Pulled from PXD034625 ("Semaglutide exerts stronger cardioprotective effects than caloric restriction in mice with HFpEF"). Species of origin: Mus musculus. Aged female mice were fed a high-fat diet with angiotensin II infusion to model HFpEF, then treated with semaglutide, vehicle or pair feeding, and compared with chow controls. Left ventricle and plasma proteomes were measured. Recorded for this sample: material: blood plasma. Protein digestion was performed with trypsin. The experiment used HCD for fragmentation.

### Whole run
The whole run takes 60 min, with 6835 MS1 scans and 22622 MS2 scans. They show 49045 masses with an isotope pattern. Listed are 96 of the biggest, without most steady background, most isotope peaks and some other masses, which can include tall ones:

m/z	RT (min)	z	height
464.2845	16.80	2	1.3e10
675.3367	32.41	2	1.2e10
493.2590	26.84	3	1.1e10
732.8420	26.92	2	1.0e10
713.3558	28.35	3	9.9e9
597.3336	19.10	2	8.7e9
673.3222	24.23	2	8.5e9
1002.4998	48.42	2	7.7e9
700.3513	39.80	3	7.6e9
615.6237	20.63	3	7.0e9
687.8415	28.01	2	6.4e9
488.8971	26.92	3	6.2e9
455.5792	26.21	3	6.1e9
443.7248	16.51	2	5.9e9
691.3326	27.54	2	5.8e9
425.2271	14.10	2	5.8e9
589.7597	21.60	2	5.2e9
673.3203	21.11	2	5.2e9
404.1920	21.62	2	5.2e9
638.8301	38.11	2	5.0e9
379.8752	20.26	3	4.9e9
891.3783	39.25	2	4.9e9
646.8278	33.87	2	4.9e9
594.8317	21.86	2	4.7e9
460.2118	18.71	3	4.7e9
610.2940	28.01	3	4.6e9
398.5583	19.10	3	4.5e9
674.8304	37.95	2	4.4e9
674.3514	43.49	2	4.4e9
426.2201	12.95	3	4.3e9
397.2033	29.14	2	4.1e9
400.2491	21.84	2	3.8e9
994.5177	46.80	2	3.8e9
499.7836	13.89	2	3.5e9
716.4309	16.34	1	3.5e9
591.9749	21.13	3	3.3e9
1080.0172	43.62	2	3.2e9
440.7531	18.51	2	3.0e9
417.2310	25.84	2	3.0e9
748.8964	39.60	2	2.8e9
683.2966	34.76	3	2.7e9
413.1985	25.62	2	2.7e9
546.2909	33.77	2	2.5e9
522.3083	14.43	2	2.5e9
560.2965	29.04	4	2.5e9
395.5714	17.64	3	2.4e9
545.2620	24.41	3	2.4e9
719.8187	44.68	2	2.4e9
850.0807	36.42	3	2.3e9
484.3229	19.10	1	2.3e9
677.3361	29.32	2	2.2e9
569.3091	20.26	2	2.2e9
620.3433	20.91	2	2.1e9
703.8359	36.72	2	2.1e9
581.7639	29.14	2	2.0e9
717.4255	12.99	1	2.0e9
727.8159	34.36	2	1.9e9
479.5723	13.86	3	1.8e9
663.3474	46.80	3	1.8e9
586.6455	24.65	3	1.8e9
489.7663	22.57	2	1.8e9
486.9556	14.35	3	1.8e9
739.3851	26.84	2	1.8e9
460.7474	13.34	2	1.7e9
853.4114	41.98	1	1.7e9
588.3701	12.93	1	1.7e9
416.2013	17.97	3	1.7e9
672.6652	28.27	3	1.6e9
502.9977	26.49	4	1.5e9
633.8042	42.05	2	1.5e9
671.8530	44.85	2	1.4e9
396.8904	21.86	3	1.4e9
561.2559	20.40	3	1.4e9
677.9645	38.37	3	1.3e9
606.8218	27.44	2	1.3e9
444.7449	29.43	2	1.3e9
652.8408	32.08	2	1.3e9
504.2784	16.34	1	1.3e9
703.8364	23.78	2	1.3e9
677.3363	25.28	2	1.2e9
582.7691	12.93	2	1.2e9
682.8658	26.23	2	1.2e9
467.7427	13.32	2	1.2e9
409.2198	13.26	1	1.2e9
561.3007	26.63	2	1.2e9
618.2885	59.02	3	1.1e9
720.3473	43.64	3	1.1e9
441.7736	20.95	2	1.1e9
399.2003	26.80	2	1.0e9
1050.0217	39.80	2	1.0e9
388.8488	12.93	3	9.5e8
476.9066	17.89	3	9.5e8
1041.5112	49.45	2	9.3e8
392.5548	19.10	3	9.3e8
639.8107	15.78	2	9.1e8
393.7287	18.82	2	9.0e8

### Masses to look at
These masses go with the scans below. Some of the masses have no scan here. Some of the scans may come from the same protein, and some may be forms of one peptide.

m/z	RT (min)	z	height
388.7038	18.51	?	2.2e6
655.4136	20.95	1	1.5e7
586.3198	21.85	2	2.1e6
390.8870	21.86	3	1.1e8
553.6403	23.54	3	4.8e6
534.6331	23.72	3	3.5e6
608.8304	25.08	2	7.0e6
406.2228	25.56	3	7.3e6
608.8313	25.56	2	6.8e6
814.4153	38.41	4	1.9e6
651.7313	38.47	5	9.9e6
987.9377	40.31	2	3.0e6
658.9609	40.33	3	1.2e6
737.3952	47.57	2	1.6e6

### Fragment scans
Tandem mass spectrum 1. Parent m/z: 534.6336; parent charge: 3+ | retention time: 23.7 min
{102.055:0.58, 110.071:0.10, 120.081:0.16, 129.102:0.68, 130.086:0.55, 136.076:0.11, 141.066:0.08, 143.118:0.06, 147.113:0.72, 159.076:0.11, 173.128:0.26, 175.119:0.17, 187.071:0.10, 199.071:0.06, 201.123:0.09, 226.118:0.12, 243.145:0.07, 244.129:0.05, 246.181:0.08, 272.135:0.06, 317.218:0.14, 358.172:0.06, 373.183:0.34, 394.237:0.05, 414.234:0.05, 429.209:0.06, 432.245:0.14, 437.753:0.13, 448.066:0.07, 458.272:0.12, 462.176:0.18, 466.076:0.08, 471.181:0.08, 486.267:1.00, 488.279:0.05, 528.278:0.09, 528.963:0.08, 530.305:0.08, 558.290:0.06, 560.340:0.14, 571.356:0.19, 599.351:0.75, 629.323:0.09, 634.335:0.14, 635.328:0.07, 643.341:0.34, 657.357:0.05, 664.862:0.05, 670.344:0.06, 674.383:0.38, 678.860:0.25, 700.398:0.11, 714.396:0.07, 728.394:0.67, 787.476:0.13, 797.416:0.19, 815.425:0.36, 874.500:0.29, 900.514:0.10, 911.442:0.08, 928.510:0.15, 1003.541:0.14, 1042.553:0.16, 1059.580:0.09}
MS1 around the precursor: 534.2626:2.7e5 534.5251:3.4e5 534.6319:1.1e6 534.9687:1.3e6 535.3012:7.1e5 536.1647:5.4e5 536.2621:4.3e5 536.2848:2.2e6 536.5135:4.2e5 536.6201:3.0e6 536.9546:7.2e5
Labelled peaks: 147.113 -> y1 +K, 246.181 -> y2 +V, 317.218 -> y3 +A, 432.245 -> y4 +D, 560.340 -> y5 +K, 674.383 -> y6 +N, 394.237 -> y7²⁺ +L, 874.500 -> y8 +S, 437.753 -> y8²⁺, 1003.541 -> y9 +E, 373.183 -> b3 +RSE, 486.267 -> b4 +L, 599.351 -> b5 +L, 728.394 -> b6 +E, 815.425 -> b7 +S, 928.510 -> b8 +L, 1042.553 -> b9 +N, 643.341 -> b11²⁺ +KD, 678.860 -> b12²⁺ +A, 129.102 -> y1-H2O, 130.086 -> y1-NH3, 414.234 -> y4-H2O, 657.357 -> y6-NH3, 714.396 -> y13-H2O²⁺, 797.416 -> b7-H2O, 634.335 -> b11-H2O²⁺, 670.344 -> b12-NH3²⁺, 458.272 -> a4, 571.356 -> a5, 700.398 -> a6, 900.514 -> a8, 528.963 -> precursor-NH3³⁺, 159.076 -> DA-CO internal, 173.128 -> SL-CO internal, 187.071 -> DA internal, 201.123 -> SL internal, 243.145 -> NK internal, 244.129 -> KD internal, 358.172 -> NKD internal, 429.209 -> NKDA internal, 102.055 -> immonium E
Ranked matches:
1. RSELLESLNKDAVK [almost certain]
From: Pregnancy zone protein (Pzp, Q61838)

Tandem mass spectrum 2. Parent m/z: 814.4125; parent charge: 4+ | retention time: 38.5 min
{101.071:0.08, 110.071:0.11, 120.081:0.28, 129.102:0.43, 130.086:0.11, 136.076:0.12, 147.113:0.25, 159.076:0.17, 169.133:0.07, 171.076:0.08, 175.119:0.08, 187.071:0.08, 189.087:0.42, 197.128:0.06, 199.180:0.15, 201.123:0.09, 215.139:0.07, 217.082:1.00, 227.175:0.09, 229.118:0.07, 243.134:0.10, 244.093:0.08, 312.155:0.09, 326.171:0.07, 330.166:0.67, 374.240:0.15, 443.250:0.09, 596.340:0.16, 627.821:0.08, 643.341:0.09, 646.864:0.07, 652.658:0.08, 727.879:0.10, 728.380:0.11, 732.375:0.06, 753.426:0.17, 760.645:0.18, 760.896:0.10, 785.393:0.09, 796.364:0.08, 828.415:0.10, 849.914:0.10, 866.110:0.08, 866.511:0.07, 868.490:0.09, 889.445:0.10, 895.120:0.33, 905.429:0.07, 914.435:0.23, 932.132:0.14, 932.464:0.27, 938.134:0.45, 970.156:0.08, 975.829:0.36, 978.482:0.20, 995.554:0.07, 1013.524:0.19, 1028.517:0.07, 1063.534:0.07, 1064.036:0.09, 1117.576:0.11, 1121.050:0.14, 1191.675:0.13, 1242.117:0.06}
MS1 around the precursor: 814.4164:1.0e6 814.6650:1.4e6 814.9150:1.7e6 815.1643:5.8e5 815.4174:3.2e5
Labelled peaks: 147.113 -> y1 +K, 374.240 -> y3 +VQ, 643.341 -> y6 +PGD, 1117.576 -> y9 +W(+3.99)QR, 627.821 -> y10²⁺ +H, 727.879 -> y12²⁺ +SL, 785.393 -> y13²⁺ +D, 849.914 -> y14²⁺ +E, 914.435 -> y15²⁺ +E, 978.482 -> y16²⁺ +K, 652.658 -> y16³⁺, 1063.534 -> y18²⁺ +AV, 1121.050 -> y19²⁺ +D, 1242.117 -> y21²⁺ +NK, 828.415 -> y21³⁺, 866.110 -> y22³⁺ +L, 895.120 -> y23³⁺ +S, 938.134 -> y24³⁺ +E, 975.829 -> y25³⁺ +L, 1013.524 -> y26³⁺ +L, 217.082 -> b2 +SE, 330.166 -> b3 +L, 443.250 -> b4 +L, 129.102 -> y1-H2O, 130.086 -> y1-NH3, 905.429 -> y15-H2O²⁺, 312.155 -> b3-H2O, 189.087 -> a2, 159.076 -> DA-CO internal, 187.071 -> DA internal, 199.180 -> LL-CO internal, 201.123 -> SL internal, 215.139 -> EL-CO internal, 227.175 -> LL internal, 243.134 -> EL internal, 101.071 -> immonium Q, 110.071 -> immonium H, 728.380 -> y12²⁺ 13C, 1064.036 -> y18²⁺ 13C
Ranked matches:
1. SELLESLNKDAVKEEDSLHW(+3.99)QRPGDVQK [highly likely]
From: Pregnancy zone protein (Pzp, Q61838)

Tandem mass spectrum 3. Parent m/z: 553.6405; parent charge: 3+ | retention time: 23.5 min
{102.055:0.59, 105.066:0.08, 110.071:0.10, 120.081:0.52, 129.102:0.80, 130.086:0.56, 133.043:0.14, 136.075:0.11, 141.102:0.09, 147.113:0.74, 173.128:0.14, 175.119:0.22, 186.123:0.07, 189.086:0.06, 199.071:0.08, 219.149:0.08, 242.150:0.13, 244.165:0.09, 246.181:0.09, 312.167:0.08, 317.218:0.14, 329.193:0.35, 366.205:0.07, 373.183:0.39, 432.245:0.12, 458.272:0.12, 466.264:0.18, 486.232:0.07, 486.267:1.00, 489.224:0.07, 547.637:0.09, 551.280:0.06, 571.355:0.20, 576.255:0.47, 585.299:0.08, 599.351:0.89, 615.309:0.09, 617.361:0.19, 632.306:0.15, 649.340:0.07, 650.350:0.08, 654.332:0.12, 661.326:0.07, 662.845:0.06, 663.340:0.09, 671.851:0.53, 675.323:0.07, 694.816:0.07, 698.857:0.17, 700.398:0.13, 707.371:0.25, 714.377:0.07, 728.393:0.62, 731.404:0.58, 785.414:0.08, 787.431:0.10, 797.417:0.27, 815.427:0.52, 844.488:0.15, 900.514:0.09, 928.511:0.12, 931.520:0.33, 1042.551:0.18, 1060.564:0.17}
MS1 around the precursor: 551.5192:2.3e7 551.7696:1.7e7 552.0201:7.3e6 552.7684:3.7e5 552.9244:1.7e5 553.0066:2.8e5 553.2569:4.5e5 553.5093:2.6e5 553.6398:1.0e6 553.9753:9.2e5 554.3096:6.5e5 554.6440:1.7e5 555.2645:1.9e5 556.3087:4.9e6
Against scan 1, this peptide measures about 57.02 Da heavier. Recurring here: scan 1's b6, b7, b8, b9, y1, y2, y3 and y4. Shifted by that mass, divided by the ion's charge: that scan's b11²⁺ to 671.851, b12²⁺ to 707.371, y5 to 617.361, y6 to 731.404, y8 to 931.520.
Labelled peaks: 147.113 -> y1 +K, 246.181 -> y2 +V, 317.218 -> y3 +A, 432.245 -> y4 +D, 617.361 -> y5 +K(+57.02), 731.404 -> y6 +N, 366.205 -> y6²⁺, 844.488 -> y7 +L, 931.520 -> y8 +S, 466.264 -> y8²⁺, 1060.564 -> y9 +E, 373.183 -> b3 +RSE, 486.267 -> b4 +L, 599.351 -> b5 +L, 728.393 -> b6 +E, 815.427 -> b7 +S, 928.511 -> b8 +L, 1042.551 -> b9 +N, 671.851 -> b11²⁺ +K(+57.02)D, 707.371 -> b12²⁺ +A, 129.102 -> y1-H2O, 130.086 -> y1-NH3, 714.377 -> y6-NH3, 797.417 -> b7-H2O, 662.845 -> b11-H2O²⁺, 663.340 -> b11-NH3²⁺, 698.857 -> b12-NH3²⁺, 458.272 -> a4, 571.355 -> a5, 700.398 -> a6, 787.431 -> a7, 900.514 -> a8, 547.637 -> precursor-H2O³⁺, 486.232 -> NK(+57.02)DA internal, 102.055 -> immonium E
Ranked matches:
1. RSELLESLNK(+57.02)DAVK [more likely than not]
From: Pregnancy zone protein (Pzp, Q61838), if the peptide is right

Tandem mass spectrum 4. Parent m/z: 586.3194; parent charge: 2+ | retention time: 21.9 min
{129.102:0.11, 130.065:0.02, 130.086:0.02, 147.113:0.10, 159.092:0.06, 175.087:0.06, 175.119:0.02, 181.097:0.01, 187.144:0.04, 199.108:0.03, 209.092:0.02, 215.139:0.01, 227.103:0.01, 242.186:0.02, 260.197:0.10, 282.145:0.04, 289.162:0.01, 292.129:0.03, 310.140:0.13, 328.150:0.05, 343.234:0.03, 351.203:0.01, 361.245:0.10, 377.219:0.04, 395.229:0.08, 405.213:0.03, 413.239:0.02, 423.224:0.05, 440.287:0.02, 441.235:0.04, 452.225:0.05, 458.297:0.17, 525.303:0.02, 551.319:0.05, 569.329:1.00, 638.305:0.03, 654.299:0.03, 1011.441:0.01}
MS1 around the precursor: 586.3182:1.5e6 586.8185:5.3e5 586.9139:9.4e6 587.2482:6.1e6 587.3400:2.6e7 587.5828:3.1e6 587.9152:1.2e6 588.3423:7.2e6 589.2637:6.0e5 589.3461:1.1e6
Labelled peaks: 147.113 -> y1 +K, 260.197 -> y2 +L, 227.103 -> b2 +PE, 441.235 -> b4 +IT, 129.102 -> y1-H2O, 130.086 -> y1-NH3, 242.186 -> y2-H2O, 209.092 -> b2-H2O, 423.224 -> b4-H2O, 199.108 -> a2, 413.239 -> a4
Ranked matches:
1. PEITAGGSGAALK [highly likely]

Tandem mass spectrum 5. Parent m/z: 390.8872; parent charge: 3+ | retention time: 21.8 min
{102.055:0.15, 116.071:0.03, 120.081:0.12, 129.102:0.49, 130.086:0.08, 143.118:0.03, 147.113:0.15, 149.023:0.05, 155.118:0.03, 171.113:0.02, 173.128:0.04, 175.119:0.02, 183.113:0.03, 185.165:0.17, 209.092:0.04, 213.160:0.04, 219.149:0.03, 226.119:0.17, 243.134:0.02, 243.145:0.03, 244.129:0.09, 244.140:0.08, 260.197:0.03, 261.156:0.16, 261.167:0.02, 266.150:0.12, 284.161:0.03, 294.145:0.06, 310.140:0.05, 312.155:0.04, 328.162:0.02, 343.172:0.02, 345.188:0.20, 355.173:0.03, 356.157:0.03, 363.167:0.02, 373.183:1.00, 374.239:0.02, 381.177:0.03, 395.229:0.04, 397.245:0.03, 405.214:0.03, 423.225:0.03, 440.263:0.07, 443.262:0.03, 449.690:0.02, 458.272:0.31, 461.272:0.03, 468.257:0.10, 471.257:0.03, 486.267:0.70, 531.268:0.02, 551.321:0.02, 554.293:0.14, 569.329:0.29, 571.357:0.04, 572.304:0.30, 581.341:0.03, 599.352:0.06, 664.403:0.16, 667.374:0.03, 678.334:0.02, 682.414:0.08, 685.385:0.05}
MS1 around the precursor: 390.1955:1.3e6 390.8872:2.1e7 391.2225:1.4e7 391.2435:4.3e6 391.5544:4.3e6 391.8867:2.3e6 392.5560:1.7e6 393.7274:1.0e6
Against scan 1, this peptide measures about 431.24 Da lighter. Shared peaks include that scan's b3, b4, b5 and y1. Shifted by that mass: scan 1's y9 to 572.304 (y5 here).
Labelled peaks: 147.113 -> y1 +K, 261.156 -> y2 +N, 374.239 -> y3 +L, 461.272 -> y4 +S, 572.304 -> y5 +E(-18.01), 685.385 -> y6 +L, 244.140 -> b2 +RS, 373.183 -> b3 +E, 486.267 -> b4 +L, 599.352 -> b5 +L, 129.102 -> y1-H2O, 130.086 -> y1-NH3, 243.145 -> y2-H2O, 244.129 -> y2-NH3, 443.262 -> y4-H2O, 554.293 -> y5-H2O, 667.374 -> y6-H2O, 355.173 -> b3-H2O, 356.157 -> b3-NH3, 468.257 -> b4-H2O, 581.341 -> b5-H2O, 345.188 -> a3, 458.272 -> a4, 571.357 -> a5, 243.134 -> EL internal, 294.145 -> LE(-18.01)S-H2O internal, 312.155 -> LE(-18.01)S internal, 102.055 -> immonium E
Ranked matches:
1. RSELLE(-18.01)SLNK [more likely than not]
2. RSELLES(-18.01)LNK [less likely]
The doubt is over which residue is modified.
From: Pregnancy zone protein (Pzp, Q61838)

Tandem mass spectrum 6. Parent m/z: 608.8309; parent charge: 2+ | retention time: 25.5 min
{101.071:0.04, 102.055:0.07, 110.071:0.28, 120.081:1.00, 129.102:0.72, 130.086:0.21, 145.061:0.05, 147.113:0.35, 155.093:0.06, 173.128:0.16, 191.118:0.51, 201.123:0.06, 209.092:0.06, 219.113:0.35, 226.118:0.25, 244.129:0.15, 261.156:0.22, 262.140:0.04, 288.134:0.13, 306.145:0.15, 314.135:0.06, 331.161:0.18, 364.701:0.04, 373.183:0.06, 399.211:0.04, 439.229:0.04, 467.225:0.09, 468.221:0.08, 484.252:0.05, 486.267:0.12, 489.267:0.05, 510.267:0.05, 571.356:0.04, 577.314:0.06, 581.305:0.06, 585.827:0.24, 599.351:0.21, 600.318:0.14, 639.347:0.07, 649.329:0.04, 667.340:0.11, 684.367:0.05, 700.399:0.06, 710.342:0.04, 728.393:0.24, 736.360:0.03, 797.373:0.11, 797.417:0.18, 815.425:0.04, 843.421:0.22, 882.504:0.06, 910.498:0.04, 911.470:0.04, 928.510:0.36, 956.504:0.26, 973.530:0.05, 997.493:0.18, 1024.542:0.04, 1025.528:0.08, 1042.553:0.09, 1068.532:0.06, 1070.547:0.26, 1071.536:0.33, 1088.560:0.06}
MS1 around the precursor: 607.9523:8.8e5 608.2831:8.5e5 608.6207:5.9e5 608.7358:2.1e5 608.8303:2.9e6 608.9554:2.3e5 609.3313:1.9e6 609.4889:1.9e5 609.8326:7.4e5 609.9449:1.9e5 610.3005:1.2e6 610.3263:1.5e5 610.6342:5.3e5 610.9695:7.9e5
Against scan 1, the neutral mass is about 385.23 Da lighter. The peaks in common include scan 1's b3, b4, b5, b6 and y1. Moved by the same mass: scan 1's y8 to 489.267 (y4 here).
Labelled peaks: 147.113 -> y1 +K, 261.156 -> y2 +N, 489.267 -> y4 +S(+27.99)L, 373.183 -> b3 +RSE, 486.267 -> b4 +L, 599.351 -> b5 +L, 728.393 -> b6 +E, 364.701 -> b6²⁺, 843.421 -> b7 +S(+27.99), 956.504 -> b8 +L, 1070.547 -> b9 +N, 129.102 -> y1-H2O, 130.086 -> y1-NH3, 244.129 -> y2-NH3, 571.356 -> a5, 700.399 -> a6, 815.425 -> a7, 928.510 -> a8, 1042.553 -> a9, 600.318 -> precursor-NH3²⁺, 102.055 -> immonium E
Ranked matches:
1. RSELLES(+27.99)LNK [more likely than not]
From: Pregnancy zone protein (Pzp, Q61838), if the peptide is right

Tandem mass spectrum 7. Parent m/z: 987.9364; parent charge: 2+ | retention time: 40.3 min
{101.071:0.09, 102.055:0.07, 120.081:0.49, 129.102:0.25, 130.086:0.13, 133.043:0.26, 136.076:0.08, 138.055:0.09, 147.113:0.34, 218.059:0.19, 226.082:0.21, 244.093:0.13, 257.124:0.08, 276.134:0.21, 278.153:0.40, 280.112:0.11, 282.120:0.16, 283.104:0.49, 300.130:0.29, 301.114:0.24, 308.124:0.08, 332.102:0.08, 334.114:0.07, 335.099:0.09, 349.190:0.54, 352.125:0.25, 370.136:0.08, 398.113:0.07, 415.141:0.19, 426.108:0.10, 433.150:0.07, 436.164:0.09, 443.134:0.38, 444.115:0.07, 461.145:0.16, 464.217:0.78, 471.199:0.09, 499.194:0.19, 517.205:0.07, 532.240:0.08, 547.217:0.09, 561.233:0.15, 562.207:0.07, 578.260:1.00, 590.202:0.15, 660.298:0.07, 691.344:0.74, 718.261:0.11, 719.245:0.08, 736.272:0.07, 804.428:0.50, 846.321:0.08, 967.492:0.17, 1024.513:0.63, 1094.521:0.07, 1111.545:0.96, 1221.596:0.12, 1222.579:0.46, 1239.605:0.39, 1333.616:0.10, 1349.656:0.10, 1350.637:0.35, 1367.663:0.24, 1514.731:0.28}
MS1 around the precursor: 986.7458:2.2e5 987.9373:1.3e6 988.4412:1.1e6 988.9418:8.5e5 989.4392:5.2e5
Labelled peaks: 147.113 -> y1 +K, 278.153 -> y2 +M, 349.190 -> y3 +A, 464.217 -> y4 +N(+0.98), 578.260 -> y5 +N, 691.344 -> y6 +L, 804.428 -> y7 +L, 967.492 -> y8 +Y, 1024.513 -> y9 +G, 1111.545 -> y10 +S, 1239.605 -> y11 +Q, 1367.663 -> y12 +Q, 1514.731 -> y13 +F, 244.093 -> b2 +EN, 301.114 -> b3 +G, 461.145 -> b4 +C(+57.02), 736.272 -> b6 +FQ, 129.102 -> y1-H2O, 130.086 -> y1-NH3, 561.233 -> y5-NH3, 1094.521 -> y10-NH3, 1221.596 -> y11-H2O, 1222.579 -> y11-NH3, 1349.656 -> y12-H2O, 1350.637 -> y12-NH3, 226.082 -> b2-H2O, 283.104 -> b3-H2O, 443.134 -> b4-H2O, 444.115 -> b4-NH3, 590.202 -> b5-H2O, 718.261 -> b6-H2O, 719.245 -> b6-NH3, 846.321 -> b7-H2O, 102.055 -> a1, 433.150 -> a4, 218.059 -> GC(+57.02) internal, 257.124 -> QQ internal, 276.134 -> FQ internal, 308.124 -> SGY internal, 332.102 -> NGC(+57.02) internal, 436.164 -> C(+57.02)FQ internal, 101.071 -> immonium Q, 120.081 -> immonium F, 133.043 -> immonium C(cam), 136.076 -> immonium Y
Ranked matches:
1. ENGC(+57.02)FQQSGYLLNN(+0.98)AMK [almost certain]
From: Pregnancy zone protein (Pzp, Q61838)

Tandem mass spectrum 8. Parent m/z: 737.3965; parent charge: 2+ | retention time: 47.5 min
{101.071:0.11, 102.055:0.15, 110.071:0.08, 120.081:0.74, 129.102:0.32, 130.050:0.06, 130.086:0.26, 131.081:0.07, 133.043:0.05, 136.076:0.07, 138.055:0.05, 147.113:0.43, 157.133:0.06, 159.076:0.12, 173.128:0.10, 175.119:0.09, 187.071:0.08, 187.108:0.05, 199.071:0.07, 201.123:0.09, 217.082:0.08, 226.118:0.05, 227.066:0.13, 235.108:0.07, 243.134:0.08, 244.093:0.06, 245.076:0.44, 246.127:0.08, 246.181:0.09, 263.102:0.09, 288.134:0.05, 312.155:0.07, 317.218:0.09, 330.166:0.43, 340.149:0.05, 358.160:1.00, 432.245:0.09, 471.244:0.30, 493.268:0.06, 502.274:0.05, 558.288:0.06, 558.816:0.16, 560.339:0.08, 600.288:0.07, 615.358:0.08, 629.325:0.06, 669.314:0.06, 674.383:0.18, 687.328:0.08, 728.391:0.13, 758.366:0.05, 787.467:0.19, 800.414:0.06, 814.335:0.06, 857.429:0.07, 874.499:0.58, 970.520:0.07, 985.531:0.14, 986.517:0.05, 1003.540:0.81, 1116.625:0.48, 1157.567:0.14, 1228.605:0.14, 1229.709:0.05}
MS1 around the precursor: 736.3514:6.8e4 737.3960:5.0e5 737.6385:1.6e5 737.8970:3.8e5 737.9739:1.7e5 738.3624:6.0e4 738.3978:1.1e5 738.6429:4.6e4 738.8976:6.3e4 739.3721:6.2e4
Against scan 1, this peptide measures about 128.10 Da lighter. Recurring here: scan 1's y1, y2, y3, y4, y5, y6, y8 and y9. Shifted by that mass: that scan's b3 to 245.076 (b2 here), b4 to 358.160 (b3 here), b5 to 471.244 (b4 here), b6 to 600.288 (b5 here).
Labelled peaks: 147.113 -> y1 +K, 246.181 -> y2 +V, 317.218 -> y3 +A, 432.245 -> y4 +D, 560.339 -> y5 +K, 674.383 -> y6 +N, 787.467 -> y7 +L, 874.499 -> y8 +S, 1003.540 -> y9 +E, 502.274 -> y9²⁺, 1116.625 -> y10 +L, 558.816 -> y10²⁺, 1229.709 -> y11 +L, 615.358 -> y11²⁺, 245.076 -> b2 +(+27.99)-SE, 358.160 -> b3 +L, 471.244 -> b4 +L, 600.288 -> b5 +E, 1157.567 -> b10, 1228.605 -> b11 +A, 129.102 -> y1-H2O, 130.086 -> y1-NH3, 985.531 -> y9-H2O, 986.517 -> y9-NH3, 493.268 -> y9-H2O²⁺, 227.066 -> b2-H2O, 340.149 -> b3-H2O, 669.314 -> b6-H2O, 217.082 -> a2, 330.166 -> a3, 728.391 -> precursor-H2O²⁺, 159.076 -> DA-CO internal, 173.128 -> SL-CO internal, 187.071 -> DA internal, 201.123 -> SL internal, 243.134 -> EL internal, 102.055 -> immonium E
Ranked matches:
1. (+27.99)-SELLESLNKDAVK [more likely than not]
2. S(+27.99)ELLESLNKDAVK [less likely]
The doubt is over which residue is modified.
From: Pregnancy zone protein (Pzp, Q61838)

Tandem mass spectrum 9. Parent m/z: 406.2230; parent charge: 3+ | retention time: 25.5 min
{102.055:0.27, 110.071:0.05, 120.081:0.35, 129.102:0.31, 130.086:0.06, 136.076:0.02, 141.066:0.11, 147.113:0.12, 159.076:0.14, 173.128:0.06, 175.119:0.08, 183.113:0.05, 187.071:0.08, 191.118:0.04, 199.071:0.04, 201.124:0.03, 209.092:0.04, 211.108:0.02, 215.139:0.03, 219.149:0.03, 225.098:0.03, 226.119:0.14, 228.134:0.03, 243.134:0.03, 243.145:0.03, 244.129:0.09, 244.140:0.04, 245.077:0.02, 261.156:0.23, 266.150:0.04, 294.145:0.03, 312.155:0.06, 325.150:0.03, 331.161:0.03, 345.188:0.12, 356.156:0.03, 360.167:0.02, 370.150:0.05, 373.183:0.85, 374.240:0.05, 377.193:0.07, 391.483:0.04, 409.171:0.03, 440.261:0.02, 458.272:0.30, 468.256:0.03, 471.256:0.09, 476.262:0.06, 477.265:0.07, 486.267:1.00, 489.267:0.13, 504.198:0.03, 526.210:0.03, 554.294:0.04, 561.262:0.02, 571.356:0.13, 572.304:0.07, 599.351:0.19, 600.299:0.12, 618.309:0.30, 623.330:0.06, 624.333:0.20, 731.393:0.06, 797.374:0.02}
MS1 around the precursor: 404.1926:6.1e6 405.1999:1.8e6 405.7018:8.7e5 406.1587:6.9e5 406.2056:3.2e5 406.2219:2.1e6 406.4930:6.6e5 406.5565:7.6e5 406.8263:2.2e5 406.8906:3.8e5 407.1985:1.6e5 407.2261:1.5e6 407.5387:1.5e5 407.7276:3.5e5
Against scan 1, this peptide measures about 385.23 Da lighter. Recurring here: scan 1's b3, b4, b5 and y1. Moved by the same mass: that scan's y8 to 489.267 (y4 here), y9 to 618.309 (y5 here).
Labelled peaks: 147.113 -> y1 +K, 261.156 -> y2 +N, 374.240 -> y3 +L, 489.267 -> y4 +S(+27.99), 618.309 -> y5 +E, 731.393 -> y6 +L, 244.140 -> b2 +RS, 373.183 -> b3 +E, 486.267 -> b4 +L, 599.351 -> b5 +L, 129.102 -> y1-H2O, 130.086 -> y1-NH3, 243.145 -> y2-H2O, 244.129 -> y2-NH3, 471.256 -> y4-H2O, 600.299 -> y5-H2O, 356.156 -> b3-NH3, 468.256 -> b4-H2O, 345.188 -> a3, 458.272 -> a4, 571.356 -> a5, 215.139 -> EL-CO internal, 228.134 -> LN internal, 243.134 -> EL internal, 245.077 -> ES(+27.99) internal, 102.055 -> immonium E
Ranked matches:
1. RSELLES(+27.99)LNK [highly likely]
From: Pregnancy zone protein (Pzp, Q61838)

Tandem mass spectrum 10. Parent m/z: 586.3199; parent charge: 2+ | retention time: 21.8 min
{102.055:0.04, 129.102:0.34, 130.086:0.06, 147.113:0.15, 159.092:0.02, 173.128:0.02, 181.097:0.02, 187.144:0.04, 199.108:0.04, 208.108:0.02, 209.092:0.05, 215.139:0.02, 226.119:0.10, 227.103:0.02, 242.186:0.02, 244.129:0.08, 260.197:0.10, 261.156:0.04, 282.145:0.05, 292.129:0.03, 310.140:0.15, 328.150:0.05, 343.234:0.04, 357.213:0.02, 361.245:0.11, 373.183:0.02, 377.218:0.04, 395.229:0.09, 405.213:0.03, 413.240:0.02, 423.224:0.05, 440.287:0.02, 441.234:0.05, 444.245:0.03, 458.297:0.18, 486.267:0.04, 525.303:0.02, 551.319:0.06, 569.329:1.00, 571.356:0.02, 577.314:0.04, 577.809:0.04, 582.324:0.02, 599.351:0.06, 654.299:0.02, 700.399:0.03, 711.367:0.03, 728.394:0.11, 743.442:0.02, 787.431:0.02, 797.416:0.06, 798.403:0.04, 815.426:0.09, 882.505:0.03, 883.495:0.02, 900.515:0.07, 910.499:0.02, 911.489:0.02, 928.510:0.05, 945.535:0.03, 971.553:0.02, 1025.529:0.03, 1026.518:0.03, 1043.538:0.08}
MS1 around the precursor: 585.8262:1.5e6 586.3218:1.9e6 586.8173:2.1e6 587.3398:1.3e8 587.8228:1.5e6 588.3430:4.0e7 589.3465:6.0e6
Against scan 9, the neutral mass is about 45.02 Da lighter. The peaks in common include scan 9's b3, b4, b5 and y1. Moved by the same mass: scan 9's y4 to 444.245.
Labelled peaks: 147.113 -> y1 +K, 244.129 -> y2 +N(-17.03), 357.213 -> y3 +L, 444.245 -> y4 +S, 373.183 -> b3 +RSE, 486.267 -> b4 +L, 599.351 -> b5 +L, 728.394 -> b6 +E, 815.426 -> b7 +S, 928.510 -> b8 +L, 1025.529 -> b9 +N(-17.03), 129.102 -> y1-H2O, 130.086 -> y1-NH3, 226.119 -> y2-H2O, 227.103 -> y2-NH3, 582.324 -> b5-NH3, 711.367 -> b6-NH3, 797.416 -> b7-H2O, 798.403 -> b7-NH3, 910.499 -> b8-H2O, 911.489 -> b8-NH3, 571.356 -> a5, 700.399 -> a6, 787.431 -> a7, 900.515 -> a8, 577.314 -> precursor-H2O²⁺, 577.809 -> precursor-NH3²⁺, 102.055 -> immonium E
Ranked matches:
1. RSELLESLN(-17.03)K [more likely than not]
From: Pregnancy zone protein (Pzp, Q61838), if the peptide is right

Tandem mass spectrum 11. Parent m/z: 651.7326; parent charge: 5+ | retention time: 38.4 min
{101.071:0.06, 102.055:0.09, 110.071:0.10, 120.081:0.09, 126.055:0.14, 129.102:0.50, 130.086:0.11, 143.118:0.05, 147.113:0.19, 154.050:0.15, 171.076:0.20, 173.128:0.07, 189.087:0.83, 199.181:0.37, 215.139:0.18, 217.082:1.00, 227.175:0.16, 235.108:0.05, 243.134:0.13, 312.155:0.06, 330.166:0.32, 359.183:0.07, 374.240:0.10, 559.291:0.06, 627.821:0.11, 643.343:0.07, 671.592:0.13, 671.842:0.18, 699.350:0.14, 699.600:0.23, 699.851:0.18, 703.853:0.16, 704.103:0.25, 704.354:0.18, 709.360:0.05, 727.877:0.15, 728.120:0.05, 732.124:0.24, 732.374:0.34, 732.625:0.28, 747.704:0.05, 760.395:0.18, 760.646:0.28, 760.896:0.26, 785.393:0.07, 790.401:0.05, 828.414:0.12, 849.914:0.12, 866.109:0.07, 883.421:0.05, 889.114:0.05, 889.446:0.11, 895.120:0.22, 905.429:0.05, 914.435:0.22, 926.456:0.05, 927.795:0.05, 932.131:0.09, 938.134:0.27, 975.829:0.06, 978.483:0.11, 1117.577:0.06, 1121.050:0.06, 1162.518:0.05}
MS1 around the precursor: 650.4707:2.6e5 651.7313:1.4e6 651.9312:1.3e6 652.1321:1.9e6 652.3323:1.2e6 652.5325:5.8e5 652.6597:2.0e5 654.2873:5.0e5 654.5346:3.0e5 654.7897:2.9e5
Same neutral mass as scan 2, in a different charge state and at about the same time. The peaks in common include that scan's y15²⁺, y16²⁺, y19²⁺, y21³⁺, y22³⁺, y23³⁺, y24³⁺ and y25³⁺.
Labelled peaks: 147.113 -> y1 +K, 374.240 -> y3 +VQ, 643.343 -> y6 +PGD, 1117.577 -> y9 +W(+3.99)QR, 559.291 -> y9²⁺, 627.821 -> y10²⁺ +H, 727.877 -> y12²⁺ +SL, 785.393 -> y13²⁺ +D, 849.914 -> y14²⁺ +E, 914.435 -> y15²⁺ +E, 978.483 -> y16²⁺ +K, 709.360 -> y18³⁺ +AV, 1121.050 -> y19²⁺ +D, 747.704 -> y19³⁺, 790.401 -> y20³⁺ +K, 828.414 -> y21³⁺ +N, 866.109 -> y22³⁺ +L, 895.120 -> y23³⁺ +S, 938.134 -> y24³⁺ +E, 975.829 -> y25³⁺ +L, 217.082 -> b2 +SE, 330.166 -> b3 +L, 129.102 -> y1-H2O, 130.086 -> y1-NH3, 905.429 -> y15-H2O²⁺, 312.155 -> b3-H2O, 189.087 -> a2, 199.181 -> LL-CO internal, 215.139 -> EL-CO internal, 227.175 -> LL internal, 243.134 -> EL internal, 101.071 -> immonium Q, 102.055 -> immonium E, 110.071 -> immonium H
Ranked matches:
1. SELLESLNKDAVKEEDSLHW(+3.99)QRPGDVQK [highly likely]
From: Pregnancy zone protein (Pzp, Q61838)

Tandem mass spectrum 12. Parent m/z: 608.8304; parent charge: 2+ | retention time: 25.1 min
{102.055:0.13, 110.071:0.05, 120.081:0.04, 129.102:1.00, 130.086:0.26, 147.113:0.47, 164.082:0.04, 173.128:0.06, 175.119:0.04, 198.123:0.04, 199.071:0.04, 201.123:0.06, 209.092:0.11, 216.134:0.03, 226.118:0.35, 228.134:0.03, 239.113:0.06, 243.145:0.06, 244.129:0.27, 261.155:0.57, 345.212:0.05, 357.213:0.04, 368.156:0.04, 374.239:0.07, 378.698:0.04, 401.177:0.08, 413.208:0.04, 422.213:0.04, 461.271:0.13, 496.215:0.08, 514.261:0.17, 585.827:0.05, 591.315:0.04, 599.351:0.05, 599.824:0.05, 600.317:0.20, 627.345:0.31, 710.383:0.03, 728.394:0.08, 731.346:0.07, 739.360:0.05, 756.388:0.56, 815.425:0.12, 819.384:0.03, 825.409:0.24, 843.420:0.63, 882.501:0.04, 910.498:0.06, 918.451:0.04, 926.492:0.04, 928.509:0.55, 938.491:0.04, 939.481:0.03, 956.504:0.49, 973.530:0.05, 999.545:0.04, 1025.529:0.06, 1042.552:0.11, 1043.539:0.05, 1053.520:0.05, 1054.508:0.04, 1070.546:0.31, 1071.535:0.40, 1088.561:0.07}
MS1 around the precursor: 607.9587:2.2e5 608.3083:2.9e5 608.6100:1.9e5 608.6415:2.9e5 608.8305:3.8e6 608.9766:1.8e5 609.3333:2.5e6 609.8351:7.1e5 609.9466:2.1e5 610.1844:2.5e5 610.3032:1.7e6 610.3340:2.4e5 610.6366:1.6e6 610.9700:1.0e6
Same neutral mass as scan 9, at another charge and at about the same time. A modification may sit on another residue here, which would move the fragments between the two sites. Recurring here: scan 9's y1, y2 and y3.
Labelled peaks: 147.113 -> y1 +K, 261.155 -> y2 +N, 374.239 -> y3 +L, 461.271 -> y4 +S, 401.177 -> b3 +RS(+27.99)E, 514.261 -> b4 +L, 627.345 -> b5 +L, 756.388 -> b6 +E, 378.698 -> b6²⁺, 843.420 -> b7 +S, 422.213 -> b7²⁺, 956.504 -> b8 +L, 1070.546 -> b9 +N, 129.102 -> y1-H2O, 130.086 -> y1-NH3, 243.145 -> y2-H2O, 244.129 -> y2-NH3, 357.213 -> y3-NH3, 739.360 -> b6-NH3, 825.409 -> b7-H2O, 413.208 -> b7-H2O²⁺, 938.491 -> b8-H2O, 939.481 -> b8-NH3, 1053.520 -> b9-NH3, 599.351 -> a5, 728.394 -> a6, 815.425 -> a7, 928.509 -> a8, 1042.552 -> a9, 599.824 -> precursor-H2O²⁺, 600.317 -> precursor-NH3²⁺, 173.128 -> SL-CO internal, 201.123 -> SL internal, 228.134 -> LN internal, 102.055 -> immonium E
Ranked matches:
1. RS(+27.99)ELLESLNK [more likely than not]
From: Pregnancy zone protein (Pzp, Q61838), if the peptide is right

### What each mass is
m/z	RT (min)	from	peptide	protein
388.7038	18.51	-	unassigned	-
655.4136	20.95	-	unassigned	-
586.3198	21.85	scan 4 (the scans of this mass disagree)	PEITAGGSGAALK	-
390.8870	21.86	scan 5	RSELLE(-18.01)SLNK (site uncertain)	Pzp
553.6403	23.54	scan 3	RSELLESLNK(+57.02)DAVK (uncertain)	Pzp, if the peptide is right
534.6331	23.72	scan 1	RSELLESLNKDAVK	Pzp
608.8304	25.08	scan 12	RS(+27.99)ELLESLNK (uncertain)	Pzp, if the peptide is right
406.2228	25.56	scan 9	RSELLES(+27.99)LNK	Pzp
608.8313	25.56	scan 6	RSELLES(+27.99)LNK (uncertain)	Pzp, if the peptide is right
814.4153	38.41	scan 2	SELLESLNKDAVKEEDSLHW(+3.99)QRPGDVQK	Pzp
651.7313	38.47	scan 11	SELLESLNKDAVKEEDSLHW(+3.99)QRPGDVQK	Pzp
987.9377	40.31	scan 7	ENGC(+57.02)FQQSGYLLNN(+0.98)AMK	Pzp
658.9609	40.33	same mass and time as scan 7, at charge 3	ENGC(+57.02)FQQSGYLLNN(+0.98)AMK	Pzp
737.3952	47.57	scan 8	(+27.99)-SELLESLNKDAVK (site uncertain)	Pzp

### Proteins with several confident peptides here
- Scans 1, 2, 5, 7, 8, 9 and 11: 5 peptides of Pregnancy zone protein (Pzp, Q61838). These scans cover residues 1089-1105 and 1175-1203 of its 1495 residues. Scans 3, 6, 10 and 12 may belong here too.